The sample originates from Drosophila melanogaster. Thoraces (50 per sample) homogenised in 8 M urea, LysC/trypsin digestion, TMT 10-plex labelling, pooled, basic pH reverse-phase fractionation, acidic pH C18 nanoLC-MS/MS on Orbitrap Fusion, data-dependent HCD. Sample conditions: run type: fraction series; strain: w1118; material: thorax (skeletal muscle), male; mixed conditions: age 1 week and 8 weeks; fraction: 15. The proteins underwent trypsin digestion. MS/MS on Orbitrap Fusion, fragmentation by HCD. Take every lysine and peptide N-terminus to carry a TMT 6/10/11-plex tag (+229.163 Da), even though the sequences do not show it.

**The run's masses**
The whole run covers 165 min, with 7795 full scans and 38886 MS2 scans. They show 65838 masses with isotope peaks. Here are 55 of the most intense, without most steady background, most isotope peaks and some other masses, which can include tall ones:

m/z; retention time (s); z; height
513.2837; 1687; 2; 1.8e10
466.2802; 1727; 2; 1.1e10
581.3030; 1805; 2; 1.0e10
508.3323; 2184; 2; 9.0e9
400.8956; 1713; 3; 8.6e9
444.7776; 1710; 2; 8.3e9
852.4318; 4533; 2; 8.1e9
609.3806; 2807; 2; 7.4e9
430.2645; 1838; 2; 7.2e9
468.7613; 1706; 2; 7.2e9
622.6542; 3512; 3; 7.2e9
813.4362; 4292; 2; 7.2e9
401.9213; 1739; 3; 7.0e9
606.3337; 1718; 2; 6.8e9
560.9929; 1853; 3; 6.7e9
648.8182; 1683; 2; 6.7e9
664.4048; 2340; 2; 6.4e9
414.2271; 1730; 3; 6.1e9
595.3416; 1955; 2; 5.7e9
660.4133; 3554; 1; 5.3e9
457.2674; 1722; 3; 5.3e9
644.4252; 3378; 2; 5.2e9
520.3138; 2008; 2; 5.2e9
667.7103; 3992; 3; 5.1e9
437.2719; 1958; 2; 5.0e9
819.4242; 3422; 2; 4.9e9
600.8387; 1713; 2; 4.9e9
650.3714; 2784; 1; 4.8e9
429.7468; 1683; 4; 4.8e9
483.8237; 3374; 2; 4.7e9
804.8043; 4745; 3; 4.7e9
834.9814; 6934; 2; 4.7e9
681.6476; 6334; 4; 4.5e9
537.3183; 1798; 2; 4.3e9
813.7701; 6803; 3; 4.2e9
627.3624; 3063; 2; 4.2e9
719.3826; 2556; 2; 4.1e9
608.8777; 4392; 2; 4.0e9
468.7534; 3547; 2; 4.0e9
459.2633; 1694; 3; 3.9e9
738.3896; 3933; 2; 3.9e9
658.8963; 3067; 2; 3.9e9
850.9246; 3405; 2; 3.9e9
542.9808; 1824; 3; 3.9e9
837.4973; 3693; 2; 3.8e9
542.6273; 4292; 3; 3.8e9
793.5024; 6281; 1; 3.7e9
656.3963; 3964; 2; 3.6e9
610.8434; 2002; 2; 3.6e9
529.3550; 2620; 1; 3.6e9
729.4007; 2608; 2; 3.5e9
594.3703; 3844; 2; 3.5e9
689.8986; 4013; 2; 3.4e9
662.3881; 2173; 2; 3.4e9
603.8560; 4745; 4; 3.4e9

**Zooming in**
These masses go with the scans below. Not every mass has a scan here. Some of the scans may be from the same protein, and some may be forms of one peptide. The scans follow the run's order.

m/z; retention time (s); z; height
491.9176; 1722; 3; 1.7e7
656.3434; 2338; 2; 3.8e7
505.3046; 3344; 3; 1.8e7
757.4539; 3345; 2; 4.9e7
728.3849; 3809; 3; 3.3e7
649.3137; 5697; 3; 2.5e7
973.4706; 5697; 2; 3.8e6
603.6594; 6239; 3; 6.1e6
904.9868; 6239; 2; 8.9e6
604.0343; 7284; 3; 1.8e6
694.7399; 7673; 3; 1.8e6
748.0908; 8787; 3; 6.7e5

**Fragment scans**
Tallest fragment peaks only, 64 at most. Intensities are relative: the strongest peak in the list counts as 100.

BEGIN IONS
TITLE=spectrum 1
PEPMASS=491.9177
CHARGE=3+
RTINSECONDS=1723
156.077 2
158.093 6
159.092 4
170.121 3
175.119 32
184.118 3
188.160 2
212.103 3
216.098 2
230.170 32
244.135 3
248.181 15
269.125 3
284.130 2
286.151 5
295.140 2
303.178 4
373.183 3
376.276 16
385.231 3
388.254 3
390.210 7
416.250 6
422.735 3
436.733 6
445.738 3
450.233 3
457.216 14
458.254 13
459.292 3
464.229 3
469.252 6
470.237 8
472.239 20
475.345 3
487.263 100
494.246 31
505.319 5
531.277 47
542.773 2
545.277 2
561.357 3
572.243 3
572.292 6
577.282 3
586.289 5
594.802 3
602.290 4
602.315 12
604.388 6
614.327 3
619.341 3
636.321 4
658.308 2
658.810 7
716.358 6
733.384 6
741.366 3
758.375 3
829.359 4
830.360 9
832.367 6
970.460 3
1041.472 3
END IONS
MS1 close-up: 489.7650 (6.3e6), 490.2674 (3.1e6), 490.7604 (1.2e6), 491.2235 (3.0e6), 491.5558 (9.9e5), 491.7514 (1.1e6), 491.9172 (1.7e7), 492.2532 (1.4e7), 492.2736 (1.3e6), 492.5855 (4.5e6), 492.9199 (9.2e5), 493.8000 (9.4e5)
ID: WDANRDPSQR
Certainty: confident, 99%
Close rivals: -
Source protein: Apolipoprotein lipid transfer particle (Apoltp, Q7KTG2)
Labelled peaks:
158.093: y(1)-NH3
159.092: immonium W
175.119: y(1)
216.098: SQ internal
230.170: tag ion
244.135: y(4)++
286.151: y(2)-NH3
303.178: y(2)
373.183: y(3)-NH3
388.254: a(1)
390.210: y(3)
416.250: b(1)
436.733: b(5)++
457.216: DANR internal
469.252: y(4)-H2O
470.237: y(4)-NH3
472.239: y(8)++
487.263: y(4)
494.246: b(6)++
531.277: b(2)
542.773: b(7)++
577.282: b(8)-H2O++
586.289: b(8)++
602.290: y(5)
602.315: b(3)
716.358: b(4)
741.366: y(6)-NH3
970.460: b(6)-NH3
1041.472: y(9)-NH3

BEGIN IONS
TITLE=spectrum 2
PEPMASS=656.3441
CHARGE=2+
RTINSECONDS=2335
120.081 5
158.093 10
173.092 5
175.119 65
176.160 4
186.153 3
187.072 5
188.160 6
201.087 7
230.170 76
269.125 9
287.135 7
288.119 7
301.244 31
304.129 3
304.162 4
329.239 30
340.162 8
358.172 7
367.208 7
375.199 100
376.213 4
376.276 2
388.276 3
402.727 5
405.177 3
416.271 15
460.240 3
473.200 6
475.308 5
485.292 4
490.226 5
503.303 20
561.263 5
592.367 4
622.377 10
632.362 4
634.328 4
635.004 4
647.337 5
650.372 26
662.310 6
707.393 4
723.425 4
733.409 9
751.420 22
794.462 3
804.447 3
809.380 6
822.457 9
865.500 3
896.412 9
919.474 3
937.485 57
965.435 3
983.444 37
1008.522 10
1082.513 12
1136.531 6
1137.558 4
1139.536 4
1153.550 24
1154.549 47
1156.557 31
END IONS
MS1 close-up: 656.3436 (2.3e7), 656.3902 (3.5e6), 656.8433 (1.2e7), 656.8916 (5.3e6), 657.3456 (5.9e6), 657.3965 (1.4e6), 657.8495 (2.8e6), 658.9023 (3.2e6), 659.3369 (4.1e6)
ID: VSSFTADAER
Certainty: confident, 99%
Close rivals: -
Source protein: Apolipoprotein lipid transfer particle (Apoltp, Q7KTG2)
Labelled peaks:
120.081: immonium F
158.093: y(1)-NH3
173.092: TA internal
175.119: y(1)
187.072: AD internal
201.087: AE internal
230.170: tag ion
287.135: y(2)-NH3
288.119: TAD internal
301.244: a(1)
304.162: y(2)
329.239: b(1)
358.172: y(3)-NH3
375.199: y(3)
388.276: a(2)
416.271: b(2)
473.200: y(4)-NH3
475.308: a(3)
485.292: b(3)-H2O
490.226: y(4)
503.303: b(3)
561.263: y(5)
622.377: a(4)
632.362: b(4)-H2O
647.337: precursor-H2O++
650.372: b(4)
662.310: y(6)
723.425: a(5)
733.409: b(5)-H2O
751.420: b(5)
794.462: a(6)
804.447: b(6)-H2O
809.380: y(7)
822.457: b(6)
896.412: y(8)
919.474: b(7)-H2O
937.485: b(7)
965.435: y(9)-H2O
983.444: y(9)
1008.522: b(8)
1137.558: b(9)

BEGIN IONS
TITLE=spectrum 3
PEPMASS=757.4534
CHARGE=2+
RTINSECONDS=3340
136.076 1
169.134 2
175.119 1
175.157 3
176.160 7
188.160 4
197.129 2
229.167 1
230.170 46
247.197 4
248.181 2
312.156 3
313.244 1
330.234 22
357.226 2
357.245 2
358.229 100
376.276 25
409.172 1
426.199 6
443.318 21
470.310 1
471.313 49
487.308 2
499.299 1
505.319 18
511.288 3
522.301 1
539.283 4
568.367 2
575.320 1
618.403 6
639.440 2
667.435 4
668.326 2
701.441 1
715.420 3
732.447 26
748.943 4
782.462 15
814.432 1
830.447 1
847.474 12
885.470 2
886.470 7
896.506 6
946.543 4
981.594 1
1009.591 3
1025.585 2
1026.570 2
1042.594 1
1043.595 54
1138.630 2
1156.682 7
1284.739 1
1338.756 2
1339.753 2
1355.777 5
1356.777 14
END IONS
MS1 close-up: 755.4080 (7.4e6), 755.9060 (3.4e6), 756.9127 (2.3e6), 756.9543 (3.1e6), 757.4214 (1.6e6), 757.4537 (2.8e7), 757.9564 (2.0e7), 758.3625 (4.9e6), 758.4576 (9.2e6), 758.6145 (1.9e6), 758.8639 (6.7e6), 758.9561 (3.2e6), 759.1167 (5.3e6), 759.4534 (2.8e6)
ID: QIPVDNIEK
Certainty: confident, 99%
Close rivals: -
Source protein: Materazzi (mat, Q9W0L3)
Labelled peaks:
169.134: PV-CO internal
197.129: PV internal
230.170: tag ion
312.156: PVD internal
330.234: a(1)
358.229: b(1)
376.276: y(1)
426.199: PVDN internal
443.318: a(2)
471.313: b(2)
487.308: y(2)-H2O
505.319: y(2)
522.301: y(7)++
539.283: PVDNI internal
568.367: b(3)
618.403: y(3)
639.440: a(4)
667.435: b(4)
668.326: PVDNIE internal
715.420: y(4)-NH3
732.447: y(4)
748.943: precursor-NH3++
782.462: b(5)
830.447: y(5)-NH3
847.474: y(5)
896.506: b(6)
946.543: y(6)
981.594: a(7)
1009.591: b(7)
1025.585: y(7)-H2O
1026.570: y(7)-NH3
1043.595: y(7)
1138.630: b(8)
1156.682: y(8)

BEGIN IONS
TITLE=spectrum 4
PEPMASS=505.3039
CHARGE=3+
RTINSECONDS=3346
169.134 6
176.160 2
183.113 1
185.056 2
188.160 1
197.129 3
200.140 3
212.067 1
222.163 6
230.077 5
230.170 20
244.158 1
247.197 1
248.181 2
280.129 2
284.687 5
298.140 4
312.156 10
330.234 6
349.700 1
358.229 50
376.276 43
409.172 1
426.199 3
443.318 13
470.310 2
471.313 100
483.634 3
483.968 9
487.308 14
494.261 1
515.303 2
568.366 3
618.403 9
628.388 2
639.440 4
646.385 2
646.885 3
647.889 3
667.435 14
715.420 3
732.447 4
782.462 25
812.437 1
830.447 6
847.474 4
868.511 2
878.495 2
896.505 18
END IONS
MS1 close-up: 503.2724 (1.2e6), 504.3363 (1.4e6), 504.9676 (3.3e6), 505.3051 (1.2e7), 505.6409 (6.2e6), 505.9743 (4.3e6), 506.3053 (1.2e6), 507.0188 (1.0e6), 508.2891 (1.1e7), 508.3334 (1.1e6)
Same neutral mass as scan 3, at another charge and at about the same time. Recurring here: that scan's b(3), b(4), b(5), b(6), y(1), y(3), y(4) and y(5).
ID: QIPVDNIEK
Certainty: confident, 99%
Close rivals: -
Source protein: Materazzi (mat, Q9W0L3)
Labelled peaks:
169.134: PV-CO internal
197.129: PV internal
230.077: DN internal
230.170: tag ion
244.158: y(2)-H2O++
312.156: PVD internal
330.234: a(1)
358.229: b(1)
376.276: y(1)
426.199: PVDN internal
443.318: a(2)
471.313: b(2)
487.308: y(2)-H2O
568.366: b(3)
618.403: y(3)
639.440: a(4)
667.435: b(4)
715.420: y(4)-NH3
732.447: y(4)
782.462: b(5)
830.447: y(5)-NH3
847.474: y(5)
868.511: a(6)
878.495: b(6)-H2O
896.505: b(6)

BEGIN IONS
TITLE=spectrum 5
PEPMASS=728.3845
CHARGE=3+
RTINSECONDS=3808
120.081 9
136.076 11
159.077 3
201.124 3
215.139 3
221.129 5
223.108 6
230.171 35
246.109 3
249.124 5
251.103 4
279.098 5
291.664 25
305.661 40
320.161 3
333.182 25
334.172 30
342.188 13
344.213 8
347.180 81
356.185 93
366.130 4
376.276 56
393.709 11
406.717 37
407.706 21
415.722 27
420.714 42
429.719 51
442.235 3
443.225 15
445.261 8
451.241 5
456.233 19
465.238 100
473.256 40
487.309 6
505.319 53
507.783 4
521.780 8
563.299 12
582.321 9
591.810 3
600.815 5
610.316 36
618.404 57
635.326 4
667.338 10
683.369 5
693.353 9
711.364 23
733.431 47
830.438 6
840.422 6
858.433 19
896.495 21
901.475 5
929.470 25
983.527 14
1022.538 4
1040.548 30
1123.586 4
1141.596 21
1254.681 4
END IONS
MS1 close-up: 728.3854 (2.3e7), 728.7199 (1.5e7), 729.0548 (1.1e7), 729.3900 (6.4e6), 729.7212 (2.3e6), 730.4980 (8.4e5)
ID: NEHTFALTGSYDLEK
Certainty: confident, 99%
Close rivals: -
Source protein: Apolipoprotein lipid transfer particle (Apoltp, Q7KTG2)
Labelled peaks:
120.081: immonium F
136.076: immonium Y
159.077: TG internal
215.139: LT internal
221.129: TF-CO internal
223.108: SY-CO internal
230.171: tag ion
246.109: TGS internal
249.124: TF internal
251.103: SY internal
279.098: YD internal
305.661: b(3)++
320.161: TFA internal
344.213: b(1)
347.180: b(4)-H2O++
356.185: b(4)++
366.130: SYD internal
376.276: y(1)
420.714: b(5)-H2O++
429.719: b(5)++
445.261: a(2)
456.233: b(2)-NH3
465.238: b(6)++
473.256: b(2)
487.309: y(2)-H2O
505.319: y(2)
521.780: b(7)++
563.299: b(8)-H2O++
582.321: a(3)
591.810: b(9)-H2O++
600.815: b(9)++
610.316: b(3)
618.404: y(3)
635.326: b(10)-H2O++
683.369: a(4)
693.353: b(4)-H2O
711.364: b(4)
733.431: y(4)
830.438: a(5)
840.422: b(5)-H2O
858.433: b(5)
896.495: y(5)
901.475: a(6)
929.470: b(6)
983.527: y(6)
1022.538: y(7)-H2O
1040.548: y(7)
1123.586: y(8)-H2O
1141.596: y(8)
1254.681: y(9)

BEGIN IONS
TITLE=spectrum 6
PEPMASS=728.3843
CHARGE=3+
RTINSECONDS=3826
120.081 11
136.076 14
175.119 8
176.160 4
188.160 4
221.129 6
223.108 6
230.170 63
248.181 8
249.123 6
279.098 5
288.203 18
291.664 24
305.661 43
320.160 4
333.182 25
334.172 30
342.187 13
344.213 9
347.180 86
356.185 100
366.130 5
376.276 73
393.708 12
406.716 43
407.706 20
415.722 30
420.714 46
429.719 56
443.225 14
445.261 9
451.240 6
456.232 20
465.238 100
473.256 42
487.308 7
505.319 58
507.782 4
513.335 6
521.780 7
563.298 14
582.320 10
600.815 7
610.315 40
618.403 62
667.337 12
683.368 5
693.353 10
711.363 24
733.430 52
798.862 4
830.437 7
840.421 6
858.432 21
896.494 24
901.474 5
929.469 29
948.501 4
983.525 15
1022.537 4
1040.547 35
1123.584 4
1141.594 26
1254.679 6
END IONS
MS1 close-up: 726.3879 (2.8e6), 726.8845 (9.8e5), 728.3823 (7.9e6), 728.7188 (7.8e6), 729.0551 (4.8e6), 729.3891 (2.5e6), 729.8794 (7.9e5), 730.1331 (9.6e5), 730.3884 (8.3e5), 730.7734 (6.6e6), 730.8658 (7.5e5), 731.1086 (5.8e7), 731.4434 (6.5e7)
The same precursor as scan 5 and at about the same time. The peaks in common include that scan's y(2), y(3), y(4), y(5), y(6), y(7), y(8) and y(9).
ID: NEHTFALTGSYDLEK
Certainty: confident, 99%
Close rivals: -
Source protein: Apolipoprotein lipid transfer particle (Apoltp, Q7KTG2)
Labelled peaks:
120.081: immonium F
136.076: immonium Y
221.129: TF-CO internal
230.170: tag ion
249.123: TF internal
279.098: YD internal
305.661: b(3)++
320.160: TFA internal
344.213: b(1)
347.180: b(4)-H2O++
356.185: b(4)++
366.130: SYD internal
376.276: y(1)
420.714: b(5)-H2O++
429.719: b(5)++
445.261: a(2)
456.232: b(2)-NH3
465.238: b(6)++
473.256: b(2)
487.308: y(2)-H2O
505.319: y(2)
521.780: b(7)++
563.298: b(8)-H2O++
582.320: a(3)
600.815: b(9)++
610.315: b(3)
618.403: y(3)
683.368: a(4)
693.353: b(4)-H2O
711.363: b(4)
733.430: y(4)
830.437: a(5)
840.421: b(5)-H2O
858.432: b(5)
896.494: y(5)
901.474: a(6)
929.469: b(6)
983.525: y(6)
1022.537: y(7)-H2O
1040.547: y(7)
1123.584: y(8)-H2O
1141.594: y(8)
1254.679: y(9)

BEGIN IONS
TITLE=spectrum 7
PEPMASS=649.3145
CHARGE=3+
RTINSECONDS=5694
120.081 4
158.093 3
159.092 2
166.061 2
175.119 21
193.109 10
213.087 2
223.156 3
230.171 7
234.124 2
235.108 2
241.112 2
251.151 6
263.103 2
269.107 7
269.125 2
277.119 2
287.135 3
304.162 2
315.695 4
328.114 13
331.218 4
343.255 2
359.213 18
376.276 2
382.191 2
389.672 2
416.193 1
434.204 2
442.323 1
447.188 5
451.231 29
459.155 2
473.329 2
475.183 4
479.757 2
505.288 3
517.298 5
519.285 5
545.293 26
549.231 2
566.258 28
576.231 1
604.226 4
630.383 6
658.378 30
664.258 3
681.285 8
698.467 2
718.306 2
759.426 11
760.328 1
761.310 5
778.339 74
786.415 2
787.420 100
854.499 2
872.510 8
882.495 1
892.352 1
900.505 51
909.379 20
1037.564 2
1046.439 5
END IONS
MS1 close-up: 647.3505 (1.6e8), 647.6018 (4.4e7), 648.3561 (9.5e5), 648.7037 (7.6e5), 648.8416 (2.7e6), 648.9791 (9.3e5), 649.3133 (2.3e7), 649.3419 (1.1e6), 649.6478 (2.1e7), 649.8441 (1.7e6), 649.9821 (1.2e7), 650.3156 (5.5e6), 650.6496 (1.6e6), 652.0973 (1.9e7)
ID: EWLELHMPDDFER
Certainty: confident, 99%
Close rivals: -
Source protein: Density-regulated protein homolog (DENR, Q9VX98)
Labelled peaks:
120.081: immonium F
158.093: y(1)-NH3
159.092: immonium W
175.119: y(1)
213.087: PD internal
223.156: LH-CO internal
230.171: tag ion
235.108: DF-CO internal
241.112: HM-CO internal
251.151: LH internal
263.103: DF internal
269.107: HM internal
277.119: FE internal
287.135: y(2)-NH3
304.162: y(2)
328.114: PDD internal
331.218: a(1)
359.213: b(1)
382.191: LHM internal
389.672: y(6)++
434.204: y(3)-NH3
451.231: y(3)
459.155: MPDD internal
475.183: PDDF internal
517.298: a(2)
519.285: b(6)++
545.293: b(2)
549.231: y(4)-NH3
566.258: y(4)
604.226: PDDFE internal
630.383: a(3)
658.378: b(3)
664.258: y(5)-NH3
681.285: y(5)
759.426: a(4)
760.328: y(6)-H2O
761.310: y(6)-NH3
778.339: y(6)
787.420: b(4)
872.510: a(5)
882.495: b(5)-H2O
892.352: y(7)-NH3
900.505: b(5)
909.379: y(7)
1037.564: b(6)
1046.439: y(8)

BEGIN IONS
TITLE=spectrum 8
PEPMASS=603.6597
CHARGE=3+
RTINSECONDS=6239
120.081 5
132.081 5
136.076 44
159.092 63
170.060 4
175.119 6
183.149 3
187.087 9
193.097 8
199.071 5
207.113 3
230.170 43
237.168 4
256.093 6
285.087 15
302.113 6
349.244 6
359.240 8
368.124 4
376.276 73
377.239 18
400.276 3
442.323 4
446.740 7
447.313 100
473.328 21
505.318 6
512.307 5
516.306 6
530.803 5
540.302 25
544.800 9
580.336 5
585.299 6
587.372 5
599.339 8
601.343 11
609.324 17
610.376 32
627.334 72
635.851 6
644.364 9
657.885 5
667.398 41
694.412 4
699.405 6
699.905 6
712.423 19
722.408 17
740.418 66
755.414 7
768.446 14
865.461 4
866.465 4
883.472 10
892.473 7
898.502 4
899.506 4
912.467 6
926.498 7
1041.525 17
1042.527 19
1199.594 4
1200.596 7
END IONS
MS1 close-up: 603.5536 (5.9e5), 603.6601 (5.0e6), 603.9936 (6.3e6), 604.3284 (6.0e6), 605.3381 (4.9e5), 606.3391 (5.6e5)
ID: FYSLWDTGYAK
Certainty: confident, 99%
Close rivals: -
Source protein: dolichyl-diphosphooligosaccharide--protein glycotransferase (Stt3B, Q7KN63)
Labelled peaks:
120.081: immonium F
136.076: immonium Y
159.092: immonium W
230.170: tag ion
302.113: WD internal
349.244: a(1)
376.276: y(1)
377.239: b(1)
447.313: y(2)
512.307: a(2)
540.302: b(2)
599.339: a(3)
609.324: b(3)-H2O
610.376: y(3)
627.334: b(3)
667.398: y(4)
712.423: a(4)
722.408: b(4)-H2O
740.418: b(4)
768.446: y(5)
865.461: y(6)-H2O
866.465: y(6)-H2O 13C
883.472: y(6)
898.502: a(5)
899.506: a(5) 13C
926.498: b(5)
1041.525: b(6)
1042.527: b(6) 13C
1199.594: b(8)

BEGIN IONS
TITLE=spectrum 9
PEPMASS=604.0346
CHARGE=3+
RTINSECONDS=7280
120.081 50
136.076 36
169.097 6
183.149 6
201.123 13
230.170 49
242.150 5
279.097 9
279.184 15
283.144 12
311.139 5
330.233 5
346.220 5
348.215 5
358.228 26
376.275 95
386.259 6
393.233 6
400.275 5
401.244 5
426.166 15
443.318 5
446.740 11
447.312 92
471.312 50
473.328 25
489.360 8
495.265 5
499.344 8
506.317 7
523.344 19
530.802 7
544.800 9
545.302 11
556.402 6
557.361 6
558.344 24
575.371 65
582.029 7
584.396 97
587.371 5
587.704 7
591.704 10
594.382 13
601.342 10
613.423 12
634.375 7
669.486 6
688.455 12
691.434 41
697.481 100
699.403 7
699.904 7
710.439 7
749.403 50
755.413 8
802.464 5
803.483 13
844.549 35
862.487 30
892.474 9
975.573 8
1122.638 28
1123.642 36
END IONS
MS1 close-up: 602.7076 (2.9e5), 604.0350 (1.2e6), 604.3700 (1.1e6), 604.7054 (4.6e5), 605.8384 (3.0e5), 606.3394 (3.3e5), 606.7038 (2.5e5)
ID: QLLIFYDIQAK
Certainty: confident, 99%
Close rivals: -
Source protein: Apolipoprotein lipid transfer particle (Apoltp, Q7KTG2)
Labelled peaks:
120.081: immonium F
136.076: immonium Y
230.170: tag ion
242.150: IQ internal
279.097: YD internal
283.144: FY-CO internal
311.139: FY internal
330.233: a(1)
358.228: b(1)
376.275: y(1)
426.166: FYD internal
443.318: a(2)
447.312: y(2)
471.312: b(2)
556.402: a(3)
557.361: y(3)-H2O
558.344: y(3)-NH3
575.371: y(3)
584.396: b(3)
669.486: a(4)
688.455: y(4)
697.481: b(4)
803.483: y(5)
844.549: b(5)
1122.638: b(7)
1123.642: b(7) 13C

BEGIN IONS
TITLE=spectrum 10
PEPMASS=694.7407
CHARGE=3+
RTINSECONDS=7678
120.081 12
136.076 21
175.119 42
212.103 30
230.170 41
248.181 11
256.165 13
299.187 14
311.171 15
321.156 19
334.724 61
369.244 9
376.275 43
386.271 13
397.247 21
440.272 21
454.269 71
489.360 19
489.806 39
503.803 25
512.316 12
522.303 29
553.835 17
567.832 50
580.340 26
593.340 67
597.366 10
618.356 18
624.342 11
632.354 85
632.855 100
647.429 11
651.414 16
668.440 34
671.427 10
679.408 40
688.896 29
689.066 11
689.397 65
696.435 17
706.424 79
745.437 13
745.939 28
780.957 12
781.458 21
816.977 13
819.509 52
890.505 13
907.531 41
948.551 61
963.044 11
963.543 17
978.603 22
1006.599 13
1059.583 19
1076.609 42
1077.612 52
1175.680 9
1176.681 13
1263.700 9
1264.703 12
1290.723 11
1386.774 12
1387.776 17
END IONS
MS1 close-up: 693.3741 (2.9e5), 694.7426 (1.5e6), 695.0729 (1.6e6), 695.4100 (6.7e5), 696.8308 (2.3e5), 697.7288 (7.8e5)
ID: RPNVPNVQEILAALYR
Certainty: confident, 99%
Close rivals: -
Source protein: RE08101p (Tm1, Q8IGY1)
Labelled peaks:
136.076: immonium Y
175.119: y(1)
212.103: PN internal
230.170: tag ion
256.165: LAA internal
299.187: b(3)++
311.171: PNV internal
321.156: y(2)-NH3
386.271: b(1)
397.247: b(5)++
454.269: b(6)++
503.803: b(7)++
522.303: y(4)
567.832: b(8)++
580.340: b(3)-NH3
593.340: y(5)
597.366: b(3)
632.354: b(9)++
632.855: b(9)++ 13C
668.440: a(4)
679.408: b(4)-NH3
688.896: b(10)++
689.066: precursor-NH3+++
689.397: y(6)-NH3
696.435: b(4)
706.424: y(6)
745.437: b(11)++
780.957: b(12)++
781.458: b(12)++ 13C
819.509: y(7)
890.505: b(6)-NH3
907.531: b(6)
948.551: y(8)
978.603: a(7)
1006.599: b(7)
1059.583: y(9)-NH3
1076.609: y(9)
1077.612: y(9) 13C
1175.680: y(10)
1263.700: b(9)
1264.703: b(9) 13C
1386.774: y(12)
1387.776: y(12) 13C

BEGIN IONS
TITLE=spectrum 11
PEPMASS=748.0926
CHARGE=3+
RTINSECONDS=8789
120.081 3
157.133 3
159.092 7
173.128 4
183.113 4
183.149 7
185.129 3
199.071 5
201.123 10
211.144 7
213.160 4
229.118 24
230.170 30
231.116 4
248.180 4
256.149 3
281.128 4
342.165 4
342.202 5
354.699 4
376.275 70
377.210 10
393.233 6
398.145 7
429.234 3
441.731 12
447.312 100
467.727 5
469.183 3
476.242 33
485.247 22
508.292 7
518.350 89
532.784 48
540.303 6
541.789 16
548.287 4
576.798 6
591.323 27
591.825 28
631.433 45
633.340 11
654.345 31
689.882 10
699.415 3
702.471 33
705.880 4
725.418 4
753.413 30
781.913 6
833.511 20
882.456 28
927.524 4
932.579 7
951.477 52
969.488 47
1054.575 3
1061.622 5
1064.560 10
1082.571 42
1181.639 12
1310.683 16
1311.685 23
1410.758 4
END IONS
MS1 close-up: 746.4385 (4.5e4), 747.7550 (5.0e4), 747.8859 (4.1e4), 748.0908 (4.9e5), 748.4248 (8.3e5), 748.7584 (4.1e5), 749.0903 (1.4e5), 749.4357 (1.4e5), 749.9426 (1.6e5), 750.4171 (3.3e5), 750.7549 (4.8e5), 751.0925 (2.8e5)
ID: YFNVESLVEVMALAAK
Certainty: confident, 99%
Close rivals: -
Source protein: Apolipoprotein lipid transfer particle (Apoltp, Q7KTG2)
Labelled peaks:
120.081: immonium F
157.133: AL-CO internal
173.128: SL-CO internal
183.113: SL-H2O internal
185.129: AL internal
201.123: SL internal
213.160: LV internal
229.118: VE internal
230.170: tag ion
231.116: VM internal
342.202: LVE internal
376.275: y(1)
393.233: b(1)
429.234: VESL internal
447.312: y(2)
518.350: y(3)
540.303: b(2)
631.433: y(4)
654.345: b(3)
702.471: y(5)
725.418: a(4)
753.413: b(4)
833.511: y(6)
882.456: b(5)
932.579: y(7)
951.477: b(6)-H2O
969.488: b(6)
1054.575: a(7)
1061.622: y(8)
1064.560: b(7)-H2O
1082.571: b(7)
1181.639: b(8)
1310.683: b(9)
1311.685: b(9) 13C

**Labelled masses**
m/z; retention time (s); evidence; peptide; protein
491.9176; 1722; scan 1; WDANRDPSQR; Apoltp
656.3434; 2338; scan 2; VSSFTADAER; Apoltp
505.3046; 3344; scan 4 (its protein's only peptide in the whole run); QIPVDNIEK; mat (rests on one peptide)
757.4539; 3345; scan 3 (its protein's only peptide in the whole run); QIPVDNIEK; mat (rests on one peptide)
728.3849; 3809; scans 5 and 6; NEHTFALTGSYDLEK; Apoltp
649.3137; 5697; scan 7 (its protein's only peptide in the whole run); EWLELHMPDDFER; DENR (rests on one peptide)
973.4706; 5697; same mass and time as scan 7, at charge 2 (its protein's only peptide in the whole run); EWLELHMPDDFER; DENR (rests on one peptide)
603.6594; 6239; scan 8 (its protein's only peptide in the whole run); FYSLWDTGYAK; Stt3B (rests on one peptide)
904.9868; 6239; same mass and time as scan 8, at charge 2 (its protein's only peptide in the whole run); FYSLWDTGYAK; Stt3B (rests on one peptide)
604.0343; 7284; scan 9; QLLIFYDIQAK; Apoltp
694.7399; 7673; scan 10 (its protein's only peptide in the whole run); RPNVPNVQEILAALYR; Tm1 (rests on one peptide)
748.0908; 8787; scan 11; YFNVESLVEVMALAAK; Apoltp

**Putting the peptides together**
- Scans 1, 2, 5, 6, 9 and 11: 5 peptides of Apolipoprotein lipid transfer particle (Apoltp, Q7KTG2). These scans cover residues 854-869, 1490-1500, 1581-1590, 2707-2721 and 3544-3553 of its 4333 residues.